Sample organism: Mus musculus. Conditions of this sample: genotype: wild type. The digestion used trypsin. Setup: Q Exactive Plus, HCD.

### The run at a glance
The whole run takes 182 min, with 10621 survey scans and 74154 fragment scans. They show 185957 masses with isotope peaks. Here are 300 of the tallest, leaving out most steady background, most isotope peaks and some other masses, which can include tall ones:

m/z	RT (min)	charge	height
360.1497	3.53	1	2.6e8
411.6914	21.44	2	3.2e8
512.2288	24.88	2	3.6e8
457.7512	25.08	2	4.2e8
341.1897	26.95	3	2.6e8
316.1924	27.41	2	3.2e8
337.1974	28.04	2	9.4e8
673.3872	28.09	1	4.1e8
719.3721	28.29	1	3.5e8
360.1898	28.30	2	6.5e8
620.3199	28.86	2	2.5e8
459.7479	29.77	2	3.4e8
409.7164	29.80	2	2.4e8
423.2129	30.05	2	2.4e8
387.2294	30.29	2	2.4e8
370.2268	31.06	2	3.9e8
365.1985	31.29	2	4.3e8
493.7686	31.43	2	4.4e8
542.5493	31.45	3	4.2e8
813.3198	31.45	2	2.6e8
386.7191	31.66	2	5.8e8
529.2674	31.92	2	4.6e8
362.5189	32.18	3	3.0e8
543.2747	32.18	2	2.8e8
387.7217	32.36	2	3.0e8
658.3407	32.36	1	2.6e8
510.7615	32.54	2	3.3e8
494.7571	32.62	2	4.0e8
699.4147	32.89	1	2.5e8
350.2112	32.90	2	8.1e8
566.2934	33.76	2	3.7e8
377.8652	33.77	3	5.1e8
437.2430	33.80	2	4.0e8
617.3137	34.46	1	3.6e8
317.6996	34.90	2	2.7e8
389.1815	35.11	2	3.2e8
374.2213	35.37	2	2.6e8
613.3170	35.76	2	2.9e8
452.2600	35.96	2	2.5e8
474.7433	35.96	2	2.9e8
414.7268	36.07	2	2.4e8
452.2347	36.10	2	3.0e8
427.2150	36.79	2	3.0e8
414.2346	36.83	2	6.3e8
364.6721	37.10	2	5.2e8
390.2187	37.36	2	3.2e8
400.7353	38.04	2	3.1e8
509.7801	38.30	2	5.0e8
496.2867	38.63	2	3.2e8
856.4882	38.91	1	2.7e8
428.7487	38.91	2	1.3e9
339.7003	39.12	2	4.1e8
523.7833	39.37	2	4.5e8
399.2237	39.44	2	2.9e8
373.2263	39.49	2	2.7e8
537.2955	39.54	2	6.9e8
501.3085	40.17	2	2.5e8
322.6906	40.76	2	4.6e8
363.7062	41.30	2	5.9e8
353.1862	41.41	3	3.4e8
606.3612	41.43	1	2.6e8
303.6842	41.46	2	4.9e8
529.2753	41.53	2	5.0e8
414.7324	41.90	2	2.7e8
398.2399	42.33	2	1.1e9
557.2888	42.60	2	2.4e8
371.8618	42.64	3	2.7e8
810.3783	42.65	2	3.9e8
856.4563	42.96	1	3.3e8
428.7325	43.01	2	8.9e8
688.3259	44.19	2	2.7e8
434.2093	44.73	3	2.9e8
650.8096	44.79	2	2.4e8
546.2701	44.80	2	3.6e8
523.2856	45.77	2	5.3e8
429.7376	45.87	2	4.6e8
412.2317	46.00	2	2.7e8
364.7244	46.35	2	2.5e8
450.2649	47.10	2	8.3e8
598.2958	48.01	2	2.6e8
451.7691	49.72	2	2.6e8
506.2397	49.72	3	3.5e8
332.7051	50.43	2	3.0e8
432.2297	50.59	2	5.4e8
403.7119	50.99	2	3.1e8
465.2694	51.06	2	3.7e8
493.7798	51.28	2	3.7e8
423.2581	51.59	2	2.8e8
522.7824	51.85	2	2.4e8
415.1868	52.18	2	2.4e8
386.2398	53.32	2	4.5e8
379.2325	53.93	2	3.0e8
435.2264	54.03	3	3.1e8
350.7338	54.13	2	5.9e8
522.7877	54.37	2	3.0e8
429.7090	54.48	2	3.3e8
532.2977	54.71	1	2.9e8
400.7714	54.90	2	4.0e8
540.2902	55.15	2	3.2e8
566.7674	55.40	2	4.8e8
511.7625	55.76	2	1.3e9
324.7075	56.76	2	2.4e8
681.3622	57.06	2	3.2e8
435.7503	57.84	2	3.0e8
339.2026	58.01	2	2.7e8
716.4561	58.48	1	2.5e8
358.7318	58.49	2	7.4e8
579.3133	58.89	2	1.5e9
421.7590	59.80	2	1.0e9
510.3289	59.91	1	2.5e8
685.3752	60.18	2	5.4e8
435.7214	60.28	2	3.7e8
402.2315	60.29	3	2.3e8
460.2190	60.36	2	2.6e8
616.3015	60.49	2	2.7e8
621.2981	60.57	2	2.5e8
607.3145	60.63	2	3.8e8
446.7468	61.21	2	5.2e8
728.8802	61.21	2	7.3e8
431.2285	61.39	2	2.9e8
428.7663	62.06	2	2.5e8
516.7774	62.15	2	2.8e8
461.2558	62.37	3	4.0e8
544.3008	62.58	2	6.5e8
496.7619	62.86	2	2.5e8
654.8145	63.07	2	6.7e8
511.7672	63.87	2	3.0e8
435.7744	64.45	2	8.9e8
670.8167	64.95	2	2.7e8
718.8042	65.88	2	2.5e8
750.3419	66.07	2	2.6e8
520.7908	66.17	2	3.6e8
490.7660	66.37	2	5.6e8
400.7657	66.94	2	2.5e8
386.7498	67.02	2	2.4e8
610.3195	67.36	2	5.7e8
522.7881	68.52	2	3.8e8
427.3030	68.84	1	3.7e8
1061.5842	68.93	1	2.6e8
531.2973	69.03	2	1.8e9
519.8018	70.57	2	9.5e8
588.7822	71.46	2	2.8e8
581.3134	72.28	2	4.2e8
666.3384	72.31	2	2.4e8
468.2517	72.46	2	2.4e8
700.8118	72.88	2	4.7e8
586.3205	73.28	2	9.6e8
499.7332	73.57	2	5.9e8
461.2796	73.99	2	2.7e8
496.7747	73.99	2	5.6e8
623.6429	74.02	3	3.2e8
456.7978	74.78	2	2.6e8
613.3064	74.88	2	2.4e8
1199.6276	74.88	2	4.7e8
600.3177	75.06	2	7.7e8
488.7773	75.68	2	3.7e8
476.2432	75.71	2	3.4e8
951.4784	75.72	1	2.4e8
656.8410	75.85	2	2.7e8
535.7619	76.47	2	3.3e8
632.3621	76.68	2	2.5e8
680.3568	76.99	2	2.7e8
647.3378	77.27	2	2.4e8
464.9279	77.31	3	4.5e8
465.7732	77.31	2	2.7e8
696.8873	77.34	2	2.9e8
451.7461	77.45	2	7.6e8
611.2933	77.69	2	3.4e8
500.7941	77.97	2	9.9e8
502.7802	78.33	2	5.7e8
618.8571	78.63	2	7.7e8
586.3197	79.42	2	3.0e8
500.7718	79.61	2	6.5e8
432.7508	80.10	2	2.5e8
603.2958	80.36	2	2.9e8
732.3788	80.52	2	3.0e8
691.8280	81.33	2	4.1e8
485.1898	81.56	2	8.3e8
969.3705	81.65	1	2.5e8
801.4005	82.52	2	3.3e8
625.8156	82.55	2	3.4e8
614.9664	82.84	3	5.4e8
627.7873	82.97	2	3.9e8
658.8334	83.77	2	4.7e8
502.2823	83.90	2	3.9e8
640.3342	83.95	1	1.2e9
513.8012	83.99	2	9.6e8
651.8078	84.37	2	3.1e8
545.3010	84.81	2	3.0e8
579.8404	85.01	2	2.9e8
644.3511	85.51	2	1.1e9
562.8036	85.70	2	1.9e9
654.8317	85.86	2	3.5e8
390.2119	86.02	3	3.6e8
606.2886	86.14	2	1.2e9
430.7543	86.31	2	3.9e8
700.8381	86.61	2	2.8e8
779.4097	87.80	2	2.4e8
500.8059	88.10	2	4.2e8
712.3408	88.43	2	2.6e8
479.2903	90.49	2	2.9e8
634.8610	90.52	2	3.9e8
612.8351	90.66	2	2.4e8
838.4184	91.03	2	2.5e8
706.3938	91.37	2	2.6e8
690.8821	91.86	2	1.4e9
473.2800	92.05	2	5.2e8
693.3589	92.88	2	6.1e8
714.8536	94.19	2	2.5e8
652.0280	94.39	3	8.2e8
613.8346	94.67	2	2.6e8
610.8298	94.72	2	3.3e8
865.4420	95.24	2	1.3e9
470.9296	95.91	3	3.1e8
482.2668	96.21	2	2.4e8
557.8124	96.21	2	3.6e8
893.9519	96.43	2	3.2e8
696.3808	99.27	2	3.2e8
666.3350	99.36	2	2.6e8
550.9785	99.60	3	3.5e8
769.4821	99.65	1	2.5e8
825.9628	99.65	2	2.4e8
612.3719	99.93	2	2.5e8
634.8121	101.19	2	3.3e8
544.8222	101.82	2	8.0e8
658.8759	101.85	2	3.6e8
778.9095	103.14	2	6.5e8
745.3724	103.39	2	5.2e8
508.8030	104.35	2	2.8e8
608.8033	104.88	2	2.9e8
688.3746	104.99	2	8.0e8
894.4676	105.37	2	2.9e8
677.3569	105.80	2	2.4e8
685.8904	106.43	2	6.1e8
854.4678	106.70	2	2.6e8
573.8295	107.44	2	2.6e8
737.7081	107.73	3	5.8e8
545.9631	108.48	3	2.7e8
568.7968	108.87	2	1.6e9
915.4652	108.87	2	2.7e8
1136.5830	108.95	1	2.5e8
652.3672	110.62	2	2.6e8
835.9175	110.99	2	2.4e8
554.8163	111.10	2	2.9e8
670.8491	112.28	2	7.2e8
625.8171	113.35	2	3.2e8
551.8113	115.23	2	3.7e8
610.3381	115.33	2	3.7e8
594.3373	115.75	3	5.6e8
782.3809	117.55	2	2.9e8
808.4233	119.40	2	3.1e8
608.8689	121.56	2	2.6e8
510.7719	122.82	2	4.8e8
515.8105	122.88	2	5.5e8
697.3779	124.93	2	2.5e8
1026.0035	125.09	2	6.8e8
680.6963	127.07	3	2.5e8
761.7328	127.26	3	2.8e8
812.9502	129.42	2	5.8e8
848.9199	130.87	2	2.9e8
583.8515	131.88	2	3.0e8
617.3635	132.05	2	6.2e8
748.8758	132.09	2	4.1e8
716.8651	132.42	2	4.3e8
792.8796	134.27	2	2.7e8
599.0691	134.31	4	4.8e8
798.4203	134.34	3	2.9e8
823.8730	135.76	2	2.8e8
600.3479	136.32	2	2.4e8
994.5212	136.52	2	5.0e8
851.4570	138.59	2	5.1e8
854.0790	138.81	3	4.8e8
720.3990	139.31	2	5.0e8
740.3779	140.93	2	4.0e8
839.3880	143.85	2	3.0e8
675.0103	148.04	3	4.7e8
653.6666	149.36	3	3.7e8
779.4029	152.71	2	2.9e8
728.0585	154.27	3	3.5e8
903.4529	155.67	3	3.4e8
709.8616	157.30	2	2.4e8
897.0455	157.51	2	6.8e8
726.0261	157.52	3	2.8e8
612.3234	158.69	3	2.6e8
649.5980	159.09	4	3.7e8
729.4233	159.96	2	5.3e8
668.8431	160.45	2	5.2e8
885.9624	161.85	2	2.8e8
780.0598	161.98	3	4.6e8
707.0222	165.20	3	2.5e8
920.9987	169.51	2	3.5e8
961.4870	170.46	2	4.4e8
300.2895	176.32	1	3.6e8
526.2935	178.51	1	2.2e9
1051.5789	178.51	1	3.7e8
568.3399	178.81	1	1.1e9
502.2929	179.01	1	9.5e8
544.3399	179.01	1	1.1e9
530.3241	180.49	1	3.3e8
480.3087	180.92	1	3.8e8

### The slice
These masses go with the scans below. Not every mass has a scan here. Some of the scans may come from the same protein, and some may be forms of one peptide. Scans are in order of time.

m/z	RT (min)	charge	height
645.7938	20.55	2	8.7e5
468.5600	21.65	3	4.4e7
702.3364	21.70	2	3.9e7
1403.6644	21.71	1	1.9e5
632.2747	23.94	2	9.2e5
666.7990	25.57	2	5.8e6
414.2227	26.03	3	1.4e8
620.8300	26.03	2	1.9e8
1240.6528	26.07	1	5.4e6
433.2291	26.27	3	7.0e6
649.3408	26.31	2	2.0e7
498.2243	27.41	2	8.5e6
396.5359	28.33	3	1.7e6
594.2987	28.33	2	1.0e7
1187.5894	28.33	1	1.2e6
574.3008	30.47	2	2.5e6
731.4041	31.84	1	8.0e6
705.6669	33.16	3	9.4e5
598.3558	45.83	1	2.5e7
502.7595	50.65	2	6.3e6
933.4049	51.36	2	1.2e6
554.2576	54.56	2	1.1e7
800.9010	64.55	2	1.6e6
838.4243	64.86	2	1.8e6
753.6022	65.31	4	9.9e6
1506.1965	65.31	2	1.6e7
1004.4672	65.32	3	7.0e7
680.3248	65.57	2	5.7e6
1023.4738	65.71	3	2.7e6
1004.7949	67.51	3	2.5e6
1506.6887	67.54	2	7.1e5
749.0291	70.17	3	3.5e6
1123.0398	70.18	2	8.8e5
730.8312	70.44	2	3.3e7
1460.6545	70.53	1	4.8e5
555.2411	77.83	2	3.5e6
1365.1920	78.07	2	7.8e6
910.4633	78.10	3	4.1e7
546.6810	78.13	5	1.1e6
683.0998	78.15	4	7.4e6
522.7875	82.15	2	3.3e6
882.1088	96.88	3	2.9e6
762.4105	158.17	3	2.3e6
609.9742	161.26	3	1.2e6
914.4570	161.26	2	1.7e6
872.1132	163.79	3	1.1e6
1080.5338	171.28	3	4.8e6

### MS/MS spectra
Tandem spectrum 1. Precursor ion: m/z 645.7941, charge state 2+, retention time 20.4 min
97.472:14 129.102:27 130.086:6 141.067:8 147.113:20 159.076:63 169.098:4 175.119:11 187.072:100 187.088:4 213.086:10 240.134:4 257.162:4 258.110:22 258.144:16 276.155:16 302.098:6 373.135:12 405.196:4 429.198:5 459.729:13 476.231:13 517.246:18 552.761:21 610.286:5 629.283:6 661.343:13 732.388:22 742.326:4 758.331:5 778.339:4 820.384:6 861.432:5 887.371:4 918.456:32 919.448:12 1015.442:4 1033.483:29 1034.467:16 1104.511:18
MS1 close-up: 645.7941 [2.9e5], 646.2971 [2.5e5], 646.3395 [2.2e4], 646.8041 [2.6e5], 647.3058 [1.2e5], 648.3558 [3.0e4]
Putative peptide: DAADGEAK(cam)AEEK, probability 75%
Assignments:
147.113	y1
276.155	y2
405.196	y3
476.231	y4
661.343	y5
732.388	y6
861.432	y7
918.456	y8
459.729	y8++
1033.483	y9
517.246	y9++
1104.511	y10
552.761	y10++
187.072	b2
258.110	b3
373.135	b4
1015.442	b10
129.102	y1-H2O
130.086	y1-NH3
258.144	y2-H2O
159.076	a2
257.162	int AK(cam)
302.098	int DGE

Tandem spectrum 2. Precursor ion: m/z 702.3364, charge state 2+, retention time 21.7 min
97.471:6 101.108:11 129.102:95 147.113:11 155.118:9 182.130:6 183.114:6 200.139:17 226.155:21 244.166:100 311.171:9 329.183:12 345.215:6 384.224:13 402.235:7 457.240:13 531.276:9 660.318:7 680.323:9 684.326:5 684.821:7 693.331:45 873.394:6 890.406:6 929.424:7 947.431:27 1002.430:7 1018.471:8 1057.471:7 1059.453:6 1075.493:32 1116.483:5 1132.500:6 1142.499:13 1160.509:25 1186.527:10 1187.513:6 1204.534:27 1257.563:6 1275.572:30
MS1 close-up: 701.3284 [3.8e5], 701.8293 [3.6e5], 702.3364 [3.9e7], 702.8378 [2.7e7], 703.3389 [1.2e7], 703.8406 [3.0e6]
Putative peptide: KAEGAGTEEEGTPK, probability 99%
Assignments:
147.113	y1
244.166	y2
345.215	y3
402.235	y4
531.276	y5
660.318	y6
890.406	y8
947.431	y9
1018.471	y10
1075.493	y11
1204.534	y12
1275.572	y13
200.139	b2
329.183	b3
457.240	b5
873.394	b9
1002.430	b10
1059.453	b11
1160.509	b12
1257.563	b13
129.102	y1-H2O
226.155	y2-H2O
384.224	y4-H2O
929.424	y9-H2O
1057.471	y11-H2O
1186.527	y12-H2O
1187.513	y12-NH3
182.130	b2-H2O
183.114	b2-NH3
311.171	b3-H2O
1142.499	b12-H2O
101.108	a1
693.331	prec-H2O++

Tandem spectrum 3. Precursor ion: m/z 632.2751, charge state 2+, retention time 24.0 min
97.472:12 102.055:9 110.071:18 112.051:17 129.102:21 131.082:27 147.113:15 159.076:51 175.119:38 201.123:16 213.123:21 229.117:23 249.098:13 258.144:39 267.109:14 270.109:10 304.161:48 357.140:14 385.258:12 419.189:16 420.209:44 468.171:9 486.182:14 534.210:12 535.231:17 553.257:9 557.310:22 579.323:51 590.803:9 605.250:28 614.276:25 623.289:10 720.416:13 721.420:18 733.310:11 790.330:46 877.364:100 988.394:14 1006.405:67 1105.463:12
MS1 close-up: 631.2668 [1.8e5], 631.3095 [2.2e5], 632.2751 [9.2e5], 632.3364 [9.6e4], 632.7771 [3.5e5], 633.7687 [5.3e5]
Putative peptide: SAVESGQADDER, probability 99%
Assignments:
175.119	y1
304.161	y2
419.189	y3
534.210	y4
605.250	y5
733.310	y6
790.330	y7
877.364	y8
1006.405	y9
159.076	b2
258.144	b3
988.394	y9-H2O
131.082	a2
201.123	int VE-CO
229.117	int VE
102.055	Imm-E

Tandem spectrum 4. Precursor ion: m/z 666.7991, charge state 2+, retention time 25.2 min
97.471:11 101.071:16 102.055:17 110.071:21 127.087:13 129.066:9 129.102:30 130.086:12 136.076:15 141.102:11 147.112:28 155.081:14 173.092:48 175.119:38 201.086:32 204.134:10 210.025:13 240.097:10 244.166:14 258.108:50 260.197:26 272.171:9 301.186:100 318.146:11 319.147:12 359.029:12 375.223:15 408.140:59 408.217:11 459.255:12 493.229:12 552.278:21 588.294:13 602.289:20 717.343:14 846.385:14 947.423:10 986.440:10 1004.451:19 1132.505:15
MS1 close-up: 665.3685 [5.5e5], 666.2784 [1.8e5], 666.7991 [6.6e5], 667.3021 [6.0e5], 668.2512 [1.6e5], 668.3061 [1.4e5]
Putative peptide: AEGAGTEEEGTPK(cam), probability 20% / AEGAGTEEE(cam)GTPK, probability 10%
Assignments for the first candidate:
204.134	y1
301.186	y2
459.255	y4
588.294	y5
717.343	y6
846.385	y7
947.423	y8
1004.451	y9
1132.505	y11
201.086	b2
258.108	b3
986.440	y9-H2O
240.097	b3-H2O
173.092	a2
101.071	int GA-CO
129.066	int GA
102.055	Imm-E

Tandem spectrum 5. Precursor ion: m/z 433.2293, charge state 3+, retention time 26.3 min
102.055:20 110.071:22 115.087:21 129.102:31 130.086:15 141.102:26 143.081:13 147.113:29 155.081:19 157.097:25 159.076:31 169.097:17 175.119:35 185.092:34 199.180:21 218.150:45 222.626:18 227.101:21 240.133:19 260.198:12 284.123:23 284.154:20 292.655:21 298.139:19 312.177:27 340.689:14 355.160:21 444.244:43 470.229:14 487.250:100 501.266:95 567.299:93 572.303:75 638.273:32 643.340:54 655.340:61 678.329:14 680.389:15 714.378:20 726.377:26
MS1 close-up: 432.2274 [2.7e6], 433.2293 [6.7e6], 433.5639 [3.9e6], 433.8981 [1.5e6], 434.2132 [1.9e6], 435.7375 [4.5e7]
Putative peptide: (cam)-KTEAPAAAGPEAK, probability 55% / K(cam)TEAPAAAGPEAK, probability 15%
Assignments for the first candidate:
147.113	y1
218.150	y2
444.244	y4
222.626	y4++
501.266	y5
572.303	y6
643.340	y7
714.378	y8
487.250	b4
292.655	b5++
655.340	b6
726.377	b7
129.102	y1-H2O
130.086	y1-NH3
115.087	int AA-CO
141.102	int AP-CO
143.081	int AA
155.081	int GP
169.097	int AP
227.101	int PE
240.133	int APA
284.123	int GPE
298.139	int EAP
355.160	int AGPE
102.055	Imm-E

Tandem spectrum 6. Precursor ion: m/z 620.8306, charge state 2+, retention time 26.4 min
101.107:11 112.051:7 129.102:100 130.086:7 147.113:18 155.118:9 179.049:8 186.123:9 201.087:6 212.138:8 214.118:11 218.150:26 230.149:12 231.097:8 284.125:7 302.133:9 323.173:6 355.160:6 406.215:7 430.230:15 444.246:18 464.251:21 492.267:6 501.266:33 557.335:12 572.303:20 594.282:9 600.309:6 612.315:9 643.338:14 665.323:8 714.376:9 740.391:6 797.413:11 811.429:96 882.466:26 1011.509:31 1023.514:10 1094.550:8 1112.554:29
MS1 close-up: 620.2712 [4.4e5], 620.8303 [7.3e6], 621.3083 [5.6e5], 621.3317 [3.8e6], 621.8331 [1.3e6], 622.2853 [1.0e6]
Putative peptide: KTEAPAAAGPEAK, probability 99%
Assignments:
147.113	y1
218.150	y2
444.246	y4
501.266	y5
572.303	y6
643.338	y7
714.376	y8
811.429	y9
406.215	y9++
882.466	y10
1011.509	y11
1112.554	y12
230.149	b2
430.230	b4
740.391	b8
797.413	b9
1023.514	b11
1094.550	b12
129.102	y1-H2O
130.086	y1-NH3
212.138	b2-H2O
101.107	a1
612.315	prec-NH3++
201.087	int EA
214.118	int AAA
231.097	int TE
284.125	int GPE
302.133	int TEA
355.160	int AGPE

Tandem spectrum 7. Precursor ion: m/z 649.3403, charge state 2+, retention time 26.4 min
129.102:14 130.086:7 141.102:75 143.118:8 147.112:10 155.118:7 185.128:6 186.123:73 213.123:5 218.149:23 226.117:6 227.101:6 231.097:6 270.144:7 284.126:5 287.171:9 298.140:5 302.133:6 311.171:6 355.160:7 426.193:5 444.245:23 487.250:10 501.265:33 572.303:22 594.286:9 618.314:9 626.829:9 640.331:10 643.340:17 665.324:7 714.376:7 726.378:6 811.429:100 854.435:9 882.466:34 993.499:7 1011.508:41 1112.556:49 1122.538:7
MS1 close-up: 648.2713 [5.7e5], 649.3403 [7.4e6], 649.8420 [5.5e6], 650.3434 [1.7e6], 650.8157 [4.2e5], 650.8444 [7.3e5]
Against scan 6, the neutral mass is about 57.02 Da heavier. The peaks in common include scan 6's y5, y6, y7, y8, y9, y10, y11 and y12. Shifted by that mass: scan 6's b2 to 287.171, b4 to 487.250, b9 to 854.435.
Putative peptide: (cam)-KTEAPAAAGPEAK, probability 65% / K(cam)TEAPAAAGPEAK, probability 25%
Assignments for the first candidate:
147.112	y1
218.149	y2
444.245	y4
501.265	y5
572.303	y6
643.340	y7
714.376	y8
811.429	y9
882.466	y10
1011.508	y11
1112.556	y12
186.123	b1
287.171	b2
487.250	b4
726.378	b7
854.435	b9
129.102	y1-H2O
130.086	y1-NH3
993.499	y11-H2O
270.144	b2-NH3
640.331	prec-H2O++
226.117	int AGP
227.101	int PE
231.097	int TE
284.126	int GPE
298.140	int EAP
302.133	int TEA
311.171	int APAA
355.160	int AGPE

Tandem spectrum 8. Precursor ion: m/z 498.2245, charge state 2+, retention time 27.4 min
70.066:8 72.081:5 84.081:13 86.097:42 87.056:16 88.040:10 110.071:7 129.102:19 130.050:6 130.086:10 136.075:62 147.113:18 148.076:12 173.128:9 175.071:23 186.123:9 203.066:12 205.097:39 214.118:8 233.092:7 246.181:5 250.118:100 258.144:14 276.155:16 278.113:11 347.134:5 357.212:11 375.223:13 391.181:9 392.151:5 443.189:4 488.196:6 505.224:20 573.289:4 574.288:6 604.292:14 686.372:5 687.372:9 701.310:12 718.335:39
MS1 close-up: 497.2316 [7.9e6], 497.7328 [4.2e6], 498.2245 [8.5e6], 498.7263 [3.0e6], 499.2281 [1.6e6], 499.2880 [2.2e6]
Putative peptide: (cam)-GYNVNDEK, probability 70%
Assignments:
147.113	y1
276.155	y2
391.181	y3
505.224	y4
604.292	y5
718.335	y6
278.113	b2
392.151	b3
129.102	y1-H2O
130.086	y1-NH3
258.144	y2-H2O
488.196	y4-NH3
701.310	y6-NH3
87.056	a1
250.118	a2
186.123	int NV-CO
214.118	int NV
443.189	int NVND
72.081	Imm-V
84.081	Imm-K-NH3
88.040	Imm-D
136.075	Imm-Y

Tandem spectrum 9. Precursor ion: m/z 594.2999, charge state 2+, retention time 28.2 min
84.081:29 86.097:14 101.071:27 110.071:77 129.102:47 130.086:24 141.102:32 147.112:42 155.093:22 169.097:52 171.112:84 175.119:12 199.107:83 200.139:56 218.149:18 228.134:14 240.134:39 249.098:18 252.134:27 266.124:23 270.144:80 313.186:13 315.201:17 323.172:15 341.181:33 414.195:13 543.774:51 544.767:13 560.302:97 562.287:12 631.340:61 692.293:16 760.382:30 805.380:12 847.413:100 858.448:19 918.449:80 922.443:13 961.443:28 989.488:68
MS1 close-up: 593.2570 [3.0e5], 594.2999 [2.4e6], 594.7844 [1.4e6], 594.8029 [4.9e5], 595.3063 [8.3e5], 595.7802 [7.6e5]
Putative peptide: TPAASEAPSSAAK, probability 99%
Assignments:
147.112	y1
218.149	y2
560.302	y6
631.340	y7
760.382	y8
847.413	y9
918.449	y10
989.488	y11
543.774	y12++
199.107	b2
270.144	b3
341.181	b4
129.102	y1-H2O
130.086	y1-NH3
200.139	y2-H2O
252.134	b3-H2O
323.172	b4-H2O
171.112	a2
313.186	a4
141.102	int PA-CO
169.097	int PA
240.134	int PAA
414.195	int PSSAA
84.081	Imm-K-NH3

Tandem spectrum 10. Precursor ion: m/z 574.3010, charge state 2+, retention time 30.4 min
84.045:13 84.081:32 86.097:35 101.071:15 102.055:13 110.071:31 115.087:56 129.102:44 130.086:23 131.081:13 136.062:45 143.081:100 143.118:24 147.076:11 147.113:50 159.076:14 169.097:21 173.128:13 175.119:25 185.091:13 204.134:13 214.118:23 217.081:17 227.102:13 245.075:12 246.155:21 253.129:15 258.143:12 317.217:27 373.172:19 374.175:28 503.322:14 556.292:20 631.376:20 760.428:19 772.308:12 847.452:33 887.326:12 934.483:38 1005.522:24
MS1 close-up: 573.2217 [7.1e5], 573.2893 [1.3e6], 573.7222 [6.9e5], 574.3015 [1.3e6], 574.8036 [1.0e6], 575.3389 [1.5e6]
Putative peptide: AAASSEQSVAVK, probability 99%
Assignments:
147.113	y1
317.217	y3
503.322	y5
631.376	y6
847.452	y8
934.483	y9
1005.522	y10
143.081	b2
214.118	b3
129.102	y1-H2O
130.086	y1-NH3
115.087	a2
131.081	int AS-CO
159.076	int AS
217.081	int SE
258.143	int SVA
84.045	Imm-E-H2O
84.081	Imm-K-NH3
101.071	Imm-Q
102.055	Imm-E

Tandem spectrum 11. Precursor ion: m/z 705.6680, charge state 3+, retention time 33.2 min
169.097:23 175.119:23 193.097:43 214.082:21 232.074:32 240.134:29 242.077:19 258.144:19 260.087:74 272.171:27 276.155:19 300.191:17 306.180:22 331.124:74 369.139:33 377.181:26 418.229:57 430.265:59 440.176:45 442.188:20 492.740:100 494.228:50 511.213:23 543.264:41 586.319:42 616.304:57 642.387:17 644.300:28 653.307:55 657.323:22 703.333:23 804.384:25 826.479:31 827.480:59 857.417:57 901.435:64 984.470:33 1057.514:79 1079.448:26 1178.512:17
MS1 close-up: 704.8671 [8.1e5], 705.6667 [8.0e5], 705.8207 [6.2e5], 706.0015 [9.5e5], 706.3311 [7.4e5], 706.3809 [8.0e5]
Putative peptide: (cam)-SDAAPAASDSKPSSAEPAPSSK, probability 35%
Assignments:
418.229	y4
586.319	y6
1057.514	y11
857.417	y18++
260.087	b2
331.124	b3
242.077	b2-H2O
240.134	int AAP

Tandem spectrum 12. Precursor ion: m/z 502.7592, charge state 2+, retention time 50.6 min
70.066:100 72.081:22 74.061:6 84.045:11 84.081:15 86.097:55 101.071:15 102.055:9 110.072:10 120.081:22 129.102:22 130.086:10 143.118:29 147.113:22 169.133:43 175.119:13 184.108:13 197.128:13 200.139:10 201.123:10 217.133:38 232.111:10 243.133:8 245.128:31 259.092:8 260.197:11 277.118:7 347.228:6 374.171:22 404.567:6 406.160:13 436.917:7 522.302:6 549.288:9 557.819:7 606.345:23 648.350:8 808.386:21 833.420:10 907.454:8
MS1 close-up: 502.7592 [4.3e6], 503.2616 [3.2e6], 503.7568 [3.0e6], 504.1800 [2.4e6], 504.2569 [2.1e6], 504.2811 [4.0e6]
Putative peptide: PVC(cam)VSDSLK, probability 99%
Assignments:
147.113	y1
260.197	y2
347.228	y3
549.288	y5
648.350	y6
808.386	y7
907.454	y8
197.128	b2
129.102	y1-H2O
130.086	y1-NH3
169.133	a2
201.123	int SL
70.066	Imm-P
72.081	Imm-V
84.081	Imm-K-NH3
86.097	Imm-L/I

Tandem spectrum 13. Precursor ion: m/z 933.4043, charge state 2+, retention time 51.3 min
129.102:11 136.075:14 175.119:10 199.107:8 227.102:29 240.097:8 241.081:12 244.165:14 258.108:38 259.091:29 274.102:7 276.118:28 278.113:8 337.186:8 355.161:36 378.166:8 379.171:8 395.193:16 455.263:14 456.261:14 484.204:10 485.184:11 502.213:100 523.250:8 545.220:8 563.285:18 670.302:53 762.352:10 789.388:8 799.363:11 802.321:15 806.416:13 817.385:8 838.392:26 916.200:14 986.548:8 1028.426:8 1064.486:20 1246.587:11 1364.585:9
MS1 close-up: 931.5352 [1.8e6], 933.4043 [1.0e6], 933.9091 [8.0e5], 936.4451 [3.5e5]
Putative peptide: SEGAAEEQPEPAPAPEQE, probability 90%
Assignments:
276.118	y2
502.213	y4
670.302	y6
838.392	y8
1064.486	y10
274.102	b3
545.220	b6
802.321	b8
1364.585	b14
258.108	y2-H2O
259.091	y2-NH3
484.204	y4-H2O
485.184	y4-NH3
199.107	int PE-CO
227.102	int PE
337.186	int PAPA
355.161	int EQP
395.193	int PEPA
523.250	int PAPEQ

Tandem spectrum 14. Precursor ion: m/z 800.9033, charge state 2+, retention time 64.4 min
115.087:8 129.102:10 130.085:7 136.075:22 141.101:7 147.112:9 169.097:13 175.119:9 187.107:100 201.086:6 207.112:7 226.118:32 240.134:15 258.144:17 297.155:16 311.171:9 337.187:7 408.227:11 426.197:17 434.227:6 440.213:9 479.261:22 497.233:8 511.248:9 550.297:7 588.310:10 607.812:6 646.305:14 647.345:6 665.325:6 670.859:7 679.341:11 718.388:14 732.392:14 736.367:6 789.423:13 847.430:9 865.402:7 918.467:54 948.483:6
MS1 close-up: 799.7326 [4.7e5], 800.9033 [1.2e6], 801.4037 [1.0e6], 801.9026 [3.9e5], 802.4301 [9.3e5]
Putative peptide: APAPAAPAAAEPQAEAPA, probability 99%
Assignments:
187.107	y2
258.144	y3
169.097	b2
240.134	b3
337.187	b4
408.227	b5
479.261	b6
647.345	b8
718.388	b9
789.423	b10
918.467	b11
440.213	y5-H2O
665.325	y7-H2O
865.402	y9-H2O
141.101	a2
201.086	int AE
226.118	int PQ
297.155	int PQA
311.171	int APAA
426.197	int AEPQ
497.233	int PQAEA

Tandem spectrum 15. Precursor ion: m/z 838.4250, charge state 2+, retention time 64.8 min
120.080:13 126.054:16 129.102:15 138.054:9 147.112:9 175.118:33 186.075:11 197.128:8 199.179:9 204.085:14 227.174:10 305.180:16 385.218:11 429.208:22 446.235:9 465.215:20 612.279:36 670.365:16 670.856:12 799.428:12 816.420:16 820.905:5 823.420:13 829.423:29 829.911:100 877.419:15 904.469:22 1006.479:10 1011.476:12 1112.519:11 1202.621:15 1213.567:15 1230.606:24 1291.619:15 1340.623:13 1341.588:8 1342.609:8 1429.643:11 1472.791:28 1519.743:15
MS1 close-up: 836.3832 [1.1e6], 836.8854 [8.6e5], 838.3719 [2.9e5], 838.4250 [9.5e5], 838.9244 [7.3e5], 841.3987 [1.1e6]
Putative peptide: RVETALEAC(cam)SLPSSR, probability 90%
Assignments:
175.118	y1
446.235	y4
877.419	y8
1291.619	y12
1519.743	y14
385.218	b3
799.428	b7
1230.606	b11
429.208	y4-NH3
1202.621	a11
829.423	prec-H2O++
829.911	prec-NH3++

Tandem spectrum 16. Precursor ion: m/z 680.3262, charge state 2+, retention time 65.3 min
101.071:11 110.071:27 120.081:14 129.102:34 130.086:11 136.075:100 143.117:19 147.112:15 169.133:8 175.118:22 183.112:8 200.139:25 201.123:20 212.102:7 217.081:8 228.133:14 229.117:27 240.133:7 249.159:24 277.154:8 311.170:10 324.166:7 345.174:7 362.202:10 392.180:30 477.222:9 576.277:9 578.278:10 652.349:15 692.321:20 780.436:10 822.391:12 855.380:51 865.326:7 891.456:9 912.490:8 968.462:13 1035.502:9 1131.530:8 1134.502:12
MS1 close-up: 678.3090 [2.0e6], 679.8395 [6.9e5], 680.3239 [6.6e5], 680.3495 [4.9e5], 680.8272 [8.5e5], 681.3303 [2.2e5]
Putative peptide: IDYIYNTDQSK, probability 99%
Assignments:
147.112	y1
362.202	y3
578.278	y5
692.321	y6
855.380	y7
968.462	y8
1131.530	y9
229.117	b2
392.180	b3
129.102	y1-H2O
130.086	y1-NH3
345.174	y3-NH3
201.123	a2
217.081	int TD
249.159	int YI-CO
277.154	int YI
101.071	Imm-Q
136.075	Imm-Y

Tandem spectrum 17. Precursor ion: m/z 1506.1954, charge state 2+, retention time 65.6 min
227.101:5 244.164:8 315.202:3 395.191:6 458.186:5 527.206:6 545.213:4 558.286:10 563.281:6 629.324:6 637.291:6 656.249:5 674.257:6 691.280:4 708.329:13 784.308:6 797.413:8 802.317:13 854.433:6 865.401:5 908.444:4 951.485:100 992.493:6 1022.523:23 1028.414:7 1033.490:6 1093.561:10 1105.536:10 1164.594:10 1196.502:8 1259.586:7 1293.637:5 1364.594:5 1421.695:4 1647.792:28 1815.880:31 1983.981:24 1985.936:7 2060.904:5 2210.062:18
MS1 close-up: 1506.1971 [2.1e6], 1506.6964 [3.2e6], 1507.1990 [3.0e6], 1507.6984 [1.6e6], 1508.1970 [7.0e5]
Against scan 13, this peptide measures about 1145.58 Da heavier. The peaks in common include scan 13's b6, b8 and b14. Moved by the same mass: that scan's y2 to 1421.695 (y16 here), y4 to 1647.792 (y18 here), y6 to 1815.880 (y20 here), y8 to 1983.981 (y22 here), y10 to 2210.062 (y24 here).
Putative peptide: SEGAAEEQPEPAPAPEQEAAAPGPAAGGEAPK, probability 99%
Assignments:
244.164	y2
315.202	y3
558.286	y6
629.324	y7
797.413	y9
854.433	y10
951.485	y11
1022.523	y12
1093.561	y13
1164.594	y14
1293.637	y15
1421.695	y16
1647.792	y18
1815.880	y20
908.444	y20++
1983.981	y22
992.493	y22++
2210.062	y24
1105.536	y24++
545.213	b6
674.257	b7
802.317	b8
1028.414	b10
1196.502	b12
1364.594	b14
2060.904	b21
527.206	b6-H2O
656.249	b7-H2O
784.308	b8-H2O
227.101	int PE
395.191	int PEPA
458.186	int AEEQ
563.281	int PEPAPA

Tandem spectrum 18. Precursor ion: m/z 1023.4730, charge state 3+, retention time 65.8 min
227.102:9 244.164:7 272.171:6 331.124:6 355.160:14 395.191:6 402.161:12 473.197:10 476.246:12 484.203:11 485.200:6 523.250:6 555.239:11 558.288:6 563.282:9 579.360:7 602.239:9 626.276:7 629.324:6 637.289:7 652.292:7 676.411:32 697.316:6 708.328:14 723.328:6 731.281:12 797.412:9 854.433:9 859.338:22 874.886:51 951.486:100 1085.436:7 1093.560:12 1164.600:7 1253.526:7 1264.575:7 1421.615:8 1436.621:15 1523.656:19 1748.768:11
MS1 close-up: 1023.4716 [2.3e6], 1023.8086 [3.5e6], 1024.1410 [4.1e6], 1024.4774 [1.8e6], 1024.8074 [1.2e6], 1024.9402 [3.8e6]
Relative to scan 17, this peptide measures about 57.02 Da heavier. The peaks in common include scan 17's y2, y6, y7, y9, y10, y11, y13 and y14. Shifted by that mass: scan 17's b6 to 602.239, b7 to 731.281, b8 to 859.338, b10 to 1085.436, b12 to 1253.526.
Putative peptide: (cam)-SEGAAEEQPEPAPAPEQEAAAPGPAAGGEAPK, probability 75%
Assignments:
244.164	y2
558.288	y6
629.324	y7
797.412	y9
854.433	y10
951.486	y11
476.246	y11++
1093.560	y13
1164.600	y14
331.124	b3
402.161	b4
473.197	b5
602.239	b6
731.281	b7
859.338	b8
1085.436	b10
1253.526	b12
1421.615	b14
227.102	int PE
355.160	int EQP
395.191	int PEPA
484.203	int EEQP
523.250	int PAPEQ
555.239	int PEQEA
563.282	int PEPAPA
626.276	int PEQEAA
652.292	int PAPEQE

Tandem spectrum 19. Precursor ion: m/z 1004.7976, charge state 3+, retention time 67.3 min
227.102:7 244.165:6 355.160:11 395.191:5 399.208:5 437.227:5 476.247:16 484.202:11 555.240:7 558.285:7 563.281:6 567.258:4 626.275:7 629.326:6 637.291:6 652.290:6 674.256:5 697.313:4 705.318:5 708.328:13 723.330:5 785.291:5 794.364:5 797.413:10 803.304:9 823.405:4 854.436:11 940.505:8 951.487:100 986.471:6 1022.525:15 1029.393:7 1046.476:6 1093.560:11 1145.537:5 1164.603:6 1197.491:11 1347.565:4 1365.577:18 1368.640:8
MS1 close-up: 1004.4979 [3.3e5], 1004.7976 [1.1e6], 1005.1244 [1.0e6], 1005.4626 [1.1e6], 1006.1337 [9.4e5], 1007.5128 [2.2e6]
Against scan 17, the neutral mass is about 0.99 Da heavier. The peaks in common include scan 17's y6, y7, y9, y10, y11, y12, y13 and y14. Shifted by that mass: that scan's b8 to 803.304, b10 to 1029.393, b12 to 1197.491, b14 to 1365.577.
Putative peptide: SEGAAEEQ(deam)PEPAPAPEQEAAAPGPAAGGEAPK, probability 90%
Assignments:
244.165	y2
558.285	y6
629.326	y7
797.413	y9
399.208	y9++
854.436	y10
951.487	y11
476.247	y11++
1022.525	y12
1093.560	y13
1164.603	y14
674.256	b7
803.304	b8
1029.393	b10
1197.491	b12
1365.577	b14
785.291	b8-H2O
1347.565	b14-H2O
227.102	int Q(deam)P
355.160	int PEQ
395.191	int PEPA
484.202	int PEQE
555.240	int PEQEA
563.281	int PEPAPA
626.275	int PEQEAA
652.290	int PAPEQE

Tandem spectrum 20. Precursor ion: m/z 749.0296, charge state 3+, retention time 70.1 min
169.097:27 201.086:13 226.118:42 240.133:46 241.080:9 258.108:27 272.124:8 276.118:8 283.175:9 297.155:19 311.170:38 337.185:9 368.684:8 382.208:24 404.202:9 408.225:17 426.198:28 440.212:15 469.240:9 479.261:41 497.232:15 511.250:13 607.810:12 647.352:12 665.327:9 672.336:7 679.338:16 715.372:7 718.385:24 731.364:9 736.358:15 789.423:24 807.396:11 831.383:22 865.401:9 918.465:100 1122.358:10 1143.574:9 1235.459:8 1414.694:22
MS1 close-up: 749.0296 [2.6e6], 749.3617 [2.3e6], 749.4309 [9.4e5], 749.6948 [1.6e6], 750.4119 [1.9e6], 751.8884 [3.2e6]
Against scan 14, this peptide measures about 644.27 Da heavier. Recurring here: that scan's b3, b4, b5, b6, b8, b9, b10 and b11. Shifted by that mass: scan 14's y2 to 831.383 (y9 here).
Putative peptide: APAPAAPAAAEPQAEAPAAAASSEQ, probability 99%
Assignments:
276.118	y2
831.383	y9
169.097	b2
240.133	b3
337.185	b4
408.225	b5
479.261	b6
647.352	b8
718.385	b9
789.423	b10
918.465	b11
1143.574	b13
1414.694	b16
258.108	y2-H2O
201.086	int AE
226.118	int PQ
272.124	int AAE
297.155	int PQA
311.170	int APAA
382.208	int PAAAA
426.198	int AEPQ
440.212	int PAAAE
469.240	int PAAAAS
497.232	int PQAEA

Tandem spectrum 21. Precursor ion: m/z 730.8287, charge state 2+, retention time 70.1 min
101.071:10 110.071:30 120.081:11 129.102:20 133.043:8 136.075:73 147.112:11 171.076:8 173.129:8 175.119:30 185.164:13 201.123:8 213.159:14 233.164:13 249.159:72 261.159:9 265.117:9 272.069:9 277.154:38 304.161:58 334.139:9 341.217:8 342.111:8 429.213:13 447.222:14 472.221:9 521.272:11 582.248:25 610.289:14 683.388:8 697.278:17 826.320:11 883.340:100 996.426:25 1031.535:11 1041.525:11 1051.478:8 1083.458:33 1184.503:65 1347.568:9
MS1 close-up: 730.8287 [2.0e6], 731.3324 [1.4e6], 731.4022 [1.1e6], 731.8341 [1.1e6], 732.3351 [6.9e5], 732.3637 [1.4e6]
Putative peptide: IYTSIGEDYDER, probability 99%
Assignments:
175.119	y1
304.161	y2
582.248	y4
697.278	y5
826.320	y6
883.340	y7
996.426	y8
1083.458	y9
1184.503	y10
1347.568	y11
277.154	b2
447.222	b4-H2O
249.159	a2
173.129	int SI-CO
201.123	int SI
265.117	int YT
136.075	Imm-Y

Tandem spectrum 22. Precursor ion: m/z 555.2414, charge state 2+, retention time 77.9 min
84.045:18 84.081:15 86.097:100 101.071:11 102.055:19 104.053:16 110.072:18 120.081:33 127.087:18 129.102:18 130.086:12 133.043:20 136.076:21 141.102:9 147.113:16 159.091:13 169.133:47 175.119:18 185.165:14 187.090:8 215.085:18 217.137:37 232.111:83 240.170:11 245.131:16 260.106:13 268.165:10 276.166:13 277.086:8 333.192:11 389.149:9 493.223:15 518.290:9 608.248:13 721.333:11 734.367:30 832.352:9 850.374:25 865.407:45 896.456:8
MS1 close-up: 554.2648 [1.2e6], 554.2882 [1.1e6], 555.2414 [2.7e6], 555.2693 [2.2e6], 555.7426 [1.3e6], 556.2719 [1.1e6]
Putative peptide: C(cam)VELDC(cam)WK, probability 99%
Assignments:
147.113	y1
333.192	y2
493.223	y3
608.248	y4
721.333	y5
850.374	y6
260.106	b2
389.149	b3
129.102	y1-H2O
130.086	y1-NH3
133.043	a1
232.111	a2
84.045	Imm-E-H2O
84.081	Imm-K-NH3
86.097	Imm-L/I
102.055	Imm-E
159.091	Imm-W

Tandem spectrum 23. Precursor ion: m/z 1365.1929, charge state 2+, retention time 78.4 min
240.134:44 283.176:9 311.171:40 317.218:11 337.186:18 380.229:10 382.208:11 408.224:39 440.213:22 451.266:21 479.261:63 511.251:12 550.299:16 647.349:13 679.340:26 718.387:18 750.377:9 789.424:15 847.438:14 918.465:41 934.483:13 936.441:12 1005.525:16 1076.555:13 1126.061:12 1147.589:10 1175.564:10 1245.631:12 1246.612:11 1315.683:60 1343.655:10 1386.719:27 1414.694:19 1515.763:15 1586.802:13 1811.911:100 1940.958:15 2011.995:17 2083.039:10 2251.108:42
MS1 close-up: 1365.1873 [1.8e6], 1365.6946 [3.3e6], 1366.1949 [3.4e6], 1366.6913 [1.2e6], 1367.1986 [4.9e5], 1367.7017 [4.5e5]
Relative to scan 20, the neutral mass is about 484.30 Da heavier. Recurring here: that scan's b4, b5, b6, b8, b9, b10, b11 and b16. Shifted by that mass: that scan's y9 to 1315.683 (y14 here).
Putative peptide: APAPAAPAAAEPQAEAPAAAASSEQSVAVK, probability 99%
Assignments:
317.218	y3
934.483	y9
1005.525	y10
1076.555	y11
1147.589	y12
1315.683	y14
1386.719	y15
1515.763	y16
1586.802	y17
1811.911	y19
1940.958	y20
2011.995	y21
2083.039	y22
2251.108	y24
1126.061	y24++
1245.631	y27++
240.134	b3
337.186	b4
408.224	b5
479.261	b6
647.349	b8
718.387	b9
789.424	b10
918.465	b11
1343.655	b15
1414.694	b16
380.229	a5
451.266	a6
311.171	int APAA
382.208	int PAAAA
440.213	int PAAAE

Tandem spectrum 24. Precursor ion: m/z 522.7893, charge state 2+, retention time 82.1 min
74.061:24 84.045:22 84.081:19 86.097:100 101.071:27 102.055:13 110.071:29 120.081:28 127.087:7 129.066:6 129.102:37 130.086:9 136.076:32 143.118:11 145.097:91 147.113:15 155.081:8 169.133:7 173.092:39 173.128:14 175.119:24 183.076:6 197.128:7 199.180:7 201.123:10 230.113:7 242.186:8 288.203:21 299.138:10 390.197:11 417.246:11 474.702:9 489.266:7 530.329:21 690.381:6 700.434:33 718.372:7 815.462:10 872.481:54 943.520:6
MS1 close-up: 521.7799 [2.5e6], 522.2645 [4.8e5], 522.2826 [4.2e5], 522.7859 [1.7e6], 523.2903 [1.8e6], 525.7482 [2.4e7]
Putative peptide: TAGDGLIELR, probability 99%
Assignments:
175.119	y1
288.203	y2
417.246	y3
530.329	y4
700.434	y6
815.462	y7
872.481	y8
943.520	y9
173.092	b2
230.113	b3
155.081	b2-H2O
74.061	a1
145.097	a2
101.071	int AG-CO
129.066	int AG
84.045	Imm-E-H2O
86.097	Imm-L/I
102.055	Imm-E

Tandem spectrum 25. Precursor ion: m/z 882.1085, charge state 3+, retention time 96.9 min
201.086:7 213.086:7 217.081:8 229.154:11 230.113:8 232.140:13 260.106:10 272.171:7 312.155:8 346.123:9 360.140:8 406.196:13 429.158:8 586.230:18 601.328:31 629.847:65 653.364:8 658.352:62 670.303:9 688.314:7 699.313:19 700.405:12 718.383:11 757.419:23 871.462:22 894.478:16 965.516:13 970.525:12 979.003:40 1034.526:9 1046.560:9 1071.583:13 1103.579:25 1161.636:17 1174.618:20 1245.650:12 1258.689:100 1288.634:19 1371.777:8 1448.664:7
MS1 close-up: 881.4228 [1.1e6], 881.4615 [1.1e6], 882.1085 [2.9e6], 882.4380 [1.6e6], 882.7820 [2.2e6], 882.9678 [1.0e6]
Putative peptide: ISEETQPETEELPPVAHGVPITDR, probability 90%
Assignments:
601.328	y5
700.405	y6
757.419	y7
894.478	y8
965.516	y9
1161.636	y11
1258.689	y12
629.847	y12++
1371.777	y13
979.003	y18++
688.314	b6
1034.526	y19-NH3++
312.155	b3-H2O
670.303	b6-H2O
217.081	int SE
230.113	int TQ
346.123	int SEE
360.140	int EET
699.313	int PETEEL

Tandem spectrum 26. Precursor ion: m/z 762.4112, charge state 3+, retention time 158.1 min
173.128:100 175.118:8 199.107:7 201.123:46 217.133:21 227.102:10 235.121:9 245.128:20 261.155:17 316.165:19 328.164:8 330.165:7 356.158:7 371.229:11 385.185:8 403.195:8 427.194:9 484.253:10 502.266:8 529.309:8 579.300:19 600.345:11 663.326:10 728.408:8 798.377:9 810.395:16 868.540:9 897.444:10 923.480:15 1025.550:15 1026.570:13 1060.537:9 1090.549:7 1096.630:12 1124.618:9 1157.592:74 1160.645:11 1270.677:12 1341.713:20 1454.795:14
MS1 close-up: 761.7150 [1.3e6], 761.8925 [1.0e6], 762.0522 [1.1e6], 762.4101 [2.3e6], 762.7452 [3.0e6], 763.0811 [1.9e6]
Putative peptide: TVEPFASVIALPHLFSSEVNK, probability 99%
Assignments:
261.155	y2
663.326	y6
810.395	y7
923.480	y8
1060.537	y9
1157.592	y10
579.300	y10++
1270.677	y11
1341.713	y12
1454.795	y13
201.123	b2
330.165	b3
173.128	a2
199.107	int EP-CO
217.133	int PF-CO
227.102	int EP
245.128	int PF
316.165	int PFA
371.229	int ASVI
403.195	int PFAS
502.266	int PFASV

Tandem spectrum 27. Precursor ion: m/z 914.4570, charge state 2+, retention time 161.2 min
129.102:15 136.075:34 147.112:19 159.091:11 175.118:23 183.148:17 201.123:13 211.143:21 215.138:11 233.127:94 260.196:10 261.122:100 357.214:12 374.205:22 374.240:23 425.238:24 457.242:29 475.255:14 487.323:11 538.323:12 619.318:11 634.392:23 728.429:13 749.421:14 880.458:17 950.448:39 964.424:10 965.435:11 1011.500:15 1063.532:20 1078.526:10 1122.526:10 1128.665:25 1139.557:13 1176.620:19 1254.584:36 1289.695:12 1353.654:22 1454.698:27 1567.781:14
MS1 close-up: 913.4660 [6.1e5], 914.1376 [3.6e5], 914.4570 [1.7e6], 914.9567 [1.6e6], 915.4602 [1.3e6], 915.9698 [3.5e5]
Putative peptide: PYLTVDQMMDFINLK, probability 99%
Assignments:
147.112	y1
260.196	y2
374.240	y3
487.323	y4
634.392	y5
749.421	y6
880.458	y7
1011.500	y8
1139.557	y9
1254.584	y10
1353.654	y11
1567.781	y13
261.122	b2
374.205	b3
475.255	b4
129.102	y1-H2O
357.214	y3-NH3
1122.526	y9-NH3
457.242	b4-H2O
233.127	a2
201.123	int TV
215.138	int LT
136.075	Imm-Y

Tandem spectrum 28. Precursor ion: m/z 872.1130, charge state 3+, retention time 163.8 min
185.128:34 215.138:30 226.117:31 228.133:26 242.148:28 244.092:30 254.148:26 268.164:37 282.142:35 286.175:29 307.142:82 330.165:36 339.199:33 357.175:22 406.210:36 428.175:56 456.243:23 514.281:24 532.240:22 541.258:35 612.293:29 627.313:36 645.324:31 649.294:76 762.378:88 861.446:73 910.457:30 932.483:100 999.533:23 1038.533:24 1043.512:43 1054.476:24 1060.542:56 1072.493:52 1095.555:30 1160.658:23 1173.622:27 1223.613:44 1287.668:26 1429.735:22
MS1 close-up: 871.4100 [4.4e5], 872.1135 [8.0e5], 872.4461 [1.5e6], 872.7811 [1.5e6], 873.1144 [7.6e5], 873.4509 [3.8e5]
Putative peptide: IATLDMPSDQIAANLQAVINEVC(cam)K, probability 99%
Assignments:
307.142	y2
406.210	y3
649.294	y5
762.378	y6
861.446	y7
932.483	y8
1060.542	y9
1173.622	y10
1287.668	y11
1429.735	y13
185.128	b2
286.175	b3
514.281	b5
645.324	b6
1072.493	b10
1043.512	y9-NH3
268.164	b3-H2O
627.313	b6-H2O
1054.476	b10-H2O
215.138	int TL
228.133	int NL
242.148	int QI
244.092	int DQ
330.165	int TLD
357.175	int DQI
428.175	int PSDQ
456.243	int VINE
541.258	int PSDQI
612.293	int PSDQIA

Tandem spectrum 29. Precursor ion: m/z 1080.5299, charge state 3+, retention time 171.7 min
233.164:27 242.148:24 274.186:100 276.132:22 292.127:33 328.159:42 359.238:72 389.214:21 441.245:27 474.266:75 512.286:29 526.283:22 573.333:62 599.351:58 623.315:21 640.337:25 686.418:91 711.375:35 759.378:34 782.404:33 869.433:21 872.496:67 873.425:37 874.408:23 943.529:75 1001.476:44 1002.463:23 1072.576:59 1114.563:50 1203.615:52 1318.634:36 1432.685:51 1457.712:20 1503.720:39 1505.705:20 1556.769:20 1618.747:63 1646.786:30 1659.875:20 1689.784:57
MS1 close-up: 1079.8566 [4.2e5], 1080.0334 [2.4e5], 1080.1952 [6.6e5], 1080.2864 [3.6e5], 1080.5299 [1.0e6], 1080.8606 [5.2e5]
Putative peptide: not identified

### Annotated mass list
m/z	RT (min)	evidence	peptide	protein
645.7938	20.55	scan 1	DAADGEAK(cam)AEEK (uncertain)	Basp1, if the peptide is right
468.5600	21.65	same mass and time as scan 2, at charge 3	KAEGAGTEEEGTPK	Basp1
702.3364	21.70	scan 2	KAEGAGTEEEGTPK	Basp1
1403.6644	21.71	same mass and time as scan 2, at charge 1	KAEGAGTEEEGTPK	Basp1
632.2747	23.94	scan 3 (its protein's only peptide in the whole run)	SAVESGQADDER	Igbp1b (or a close relative) (rests on one peptide)
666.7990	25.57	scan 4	AEGAGTEEEGTPK(cam) (only a guess)	Basp1, if the peptide is right
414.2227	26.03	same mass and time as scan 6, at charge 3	KTEAPAAAGPEAK	Basp1
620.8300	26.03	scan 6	KTEAPAAAGPEAK	Basp1
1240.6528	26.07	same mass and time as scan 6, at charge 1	KTEAPAAAGPEAK	Basp1
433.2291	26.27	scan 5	(cam)-KTEAPAAAGPEAK (uncertain)	Basp1, if the peptide is right
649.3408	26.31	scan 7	(cam)-KTEAPAAAGPEAK (site uncertain)	Basp1
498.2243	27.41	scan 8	(cam)-GYNVNDEK (uncertain)	Basp1, if the peptide is right
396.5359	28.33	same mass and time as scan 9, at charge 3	TPAASEAPSSAAK	Basp1
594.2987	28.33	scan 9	TPAASEAPSSAAK	Basp1
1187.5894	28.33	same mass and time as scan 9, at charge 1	TPAASEAPSSAAK	Basp1
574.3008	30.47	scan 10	AAASSEQSVAVK	Basp1
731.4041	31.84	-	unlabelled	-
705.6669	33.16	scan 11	(cam)-SDAAPAASDSKPSSAEPAPSSK (only a guess)	Basp1, if the peptide is right
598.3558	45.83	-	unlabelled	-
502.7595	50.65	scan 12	PVC(cam)VSDSLK	Plcb1
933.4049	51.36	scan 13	SEGAAEEQPEPAPAPEQE	Basp1
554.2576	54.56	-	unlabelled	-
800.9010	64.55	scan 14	APAPAAPAAAEPQAEAPA	Basp1
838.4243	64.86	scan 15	RVETALEAC(cam)SLPSSR	Plcb1
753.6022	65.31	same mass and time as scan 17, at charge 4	SEGAAEEQPEPAPAPEQEAAAPGPAAGGEAPK	Basp1
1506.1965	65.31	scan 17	SEGAAEEQPEPAPAPEQEAAAPGPAAGGEAPK	Basp1
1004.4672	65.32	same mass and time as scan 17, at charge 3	SEGAAEEQPEPAPAPEQEAAAPGPAAGGEAPK	Basp1
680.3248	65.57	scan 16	IDYIYNTDQSK	Adgrl3
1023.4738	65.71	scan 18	(cam)-SEGAAEEQPEPAPAPEQEAAAPGPAAGGEAPK (uncertain)	Basp1, if the peptide is right
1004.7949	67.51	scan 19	SEGAAEEQ(deam)PEPAPAPEQEAAAPGPAAGGEAPK	Basp1
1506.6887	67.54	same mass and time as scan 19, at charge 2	SEGAAEEQ(deam)PEPAPAPEQEAAAPGPAAGGEAPK	Basp1
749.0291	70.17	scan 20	APAPAAPAAAEPQAEAPAAAASSEQ	Basp1
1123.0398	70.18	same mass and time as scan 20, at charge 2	APAPAAPAAAEPQAEAPAAAASSEQ	Basp1
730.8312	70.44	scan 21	IYTSIGEDYDER	Phb1
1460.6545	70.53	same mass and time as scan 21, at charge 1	IYTSIGEDYDER	Phb1
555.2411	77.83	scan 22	C(cam)VELDC(cam)WK	Plcb1 (or a close relative)
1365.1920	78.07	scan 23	APAPAAPAAAEPQAEAPAAAASSEQSVAVK	Basp1
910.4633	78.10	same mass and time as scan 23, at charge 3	APAPAAPAAAEPQAEAPAAAASSEQSVAVK	Basp1
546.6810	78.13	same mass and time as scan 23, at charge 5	APAPAAPAAAEPQAEAPAAAASSEQSVAVK	Basp1
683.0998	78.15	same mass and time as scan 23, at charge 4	APAPAAPAAAEPQAEAPAAAASSEQSVAVK	Basp1
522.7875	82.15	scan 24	TAGDGLIELR	Phb1
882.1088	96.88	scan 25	ISEETQPETEELPPVAHGVPITDR	Impact
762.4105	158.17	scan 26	TVEPFASVIALPHLFSSEVNK	Mrpl1
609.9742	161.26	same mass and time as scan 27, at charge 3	PYLTVDQMMDFINLK	Plcb1
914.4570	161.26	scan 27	PYLTVDQMMDFINLK	Plcb1
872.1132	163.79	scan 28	IATLDMPSDQIAANLQAVINEVC(cam)K	Mrpl1
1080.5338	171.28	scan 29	unlabelled	-

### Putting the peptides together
- Scans 2, 6, 7, 9, 10, 13, 14, 17, 19, 20 and 23: 9 peptides of Brain acid soluble protein 1 (Basp1, Q91XV3). These scans cover residues 25-38, 92-123, 147-159 and 183-225 of its 226 residues. Scans 1, 4, 5, 8, 11 and 18 may belong here too.
- Scans 12, 15, 22 and 27: 4 peptides of 1-phosphatidylinositol 4,5-bisphosphate phosphodiesterase beta-1 (Plcb1, Q9Z1B3). These scans cover residues 15-23, 184-198, 238-252 and 359-366 of its 1216 residues. 1 of the peptides could also come from a close relative.
- Scans 21 and 24: 2 peptides of Prohibitin 1 (Phb1, P67778). These scans cover residues 106-117 and 230-239 of its 272 residues.
- Scans 26 and 28: 2 peptides of Large ribosomal subunit protein uL1m (Mrpl1, Q99N96). These scans cover residues 141-161 and 262-285 of its 336 residues.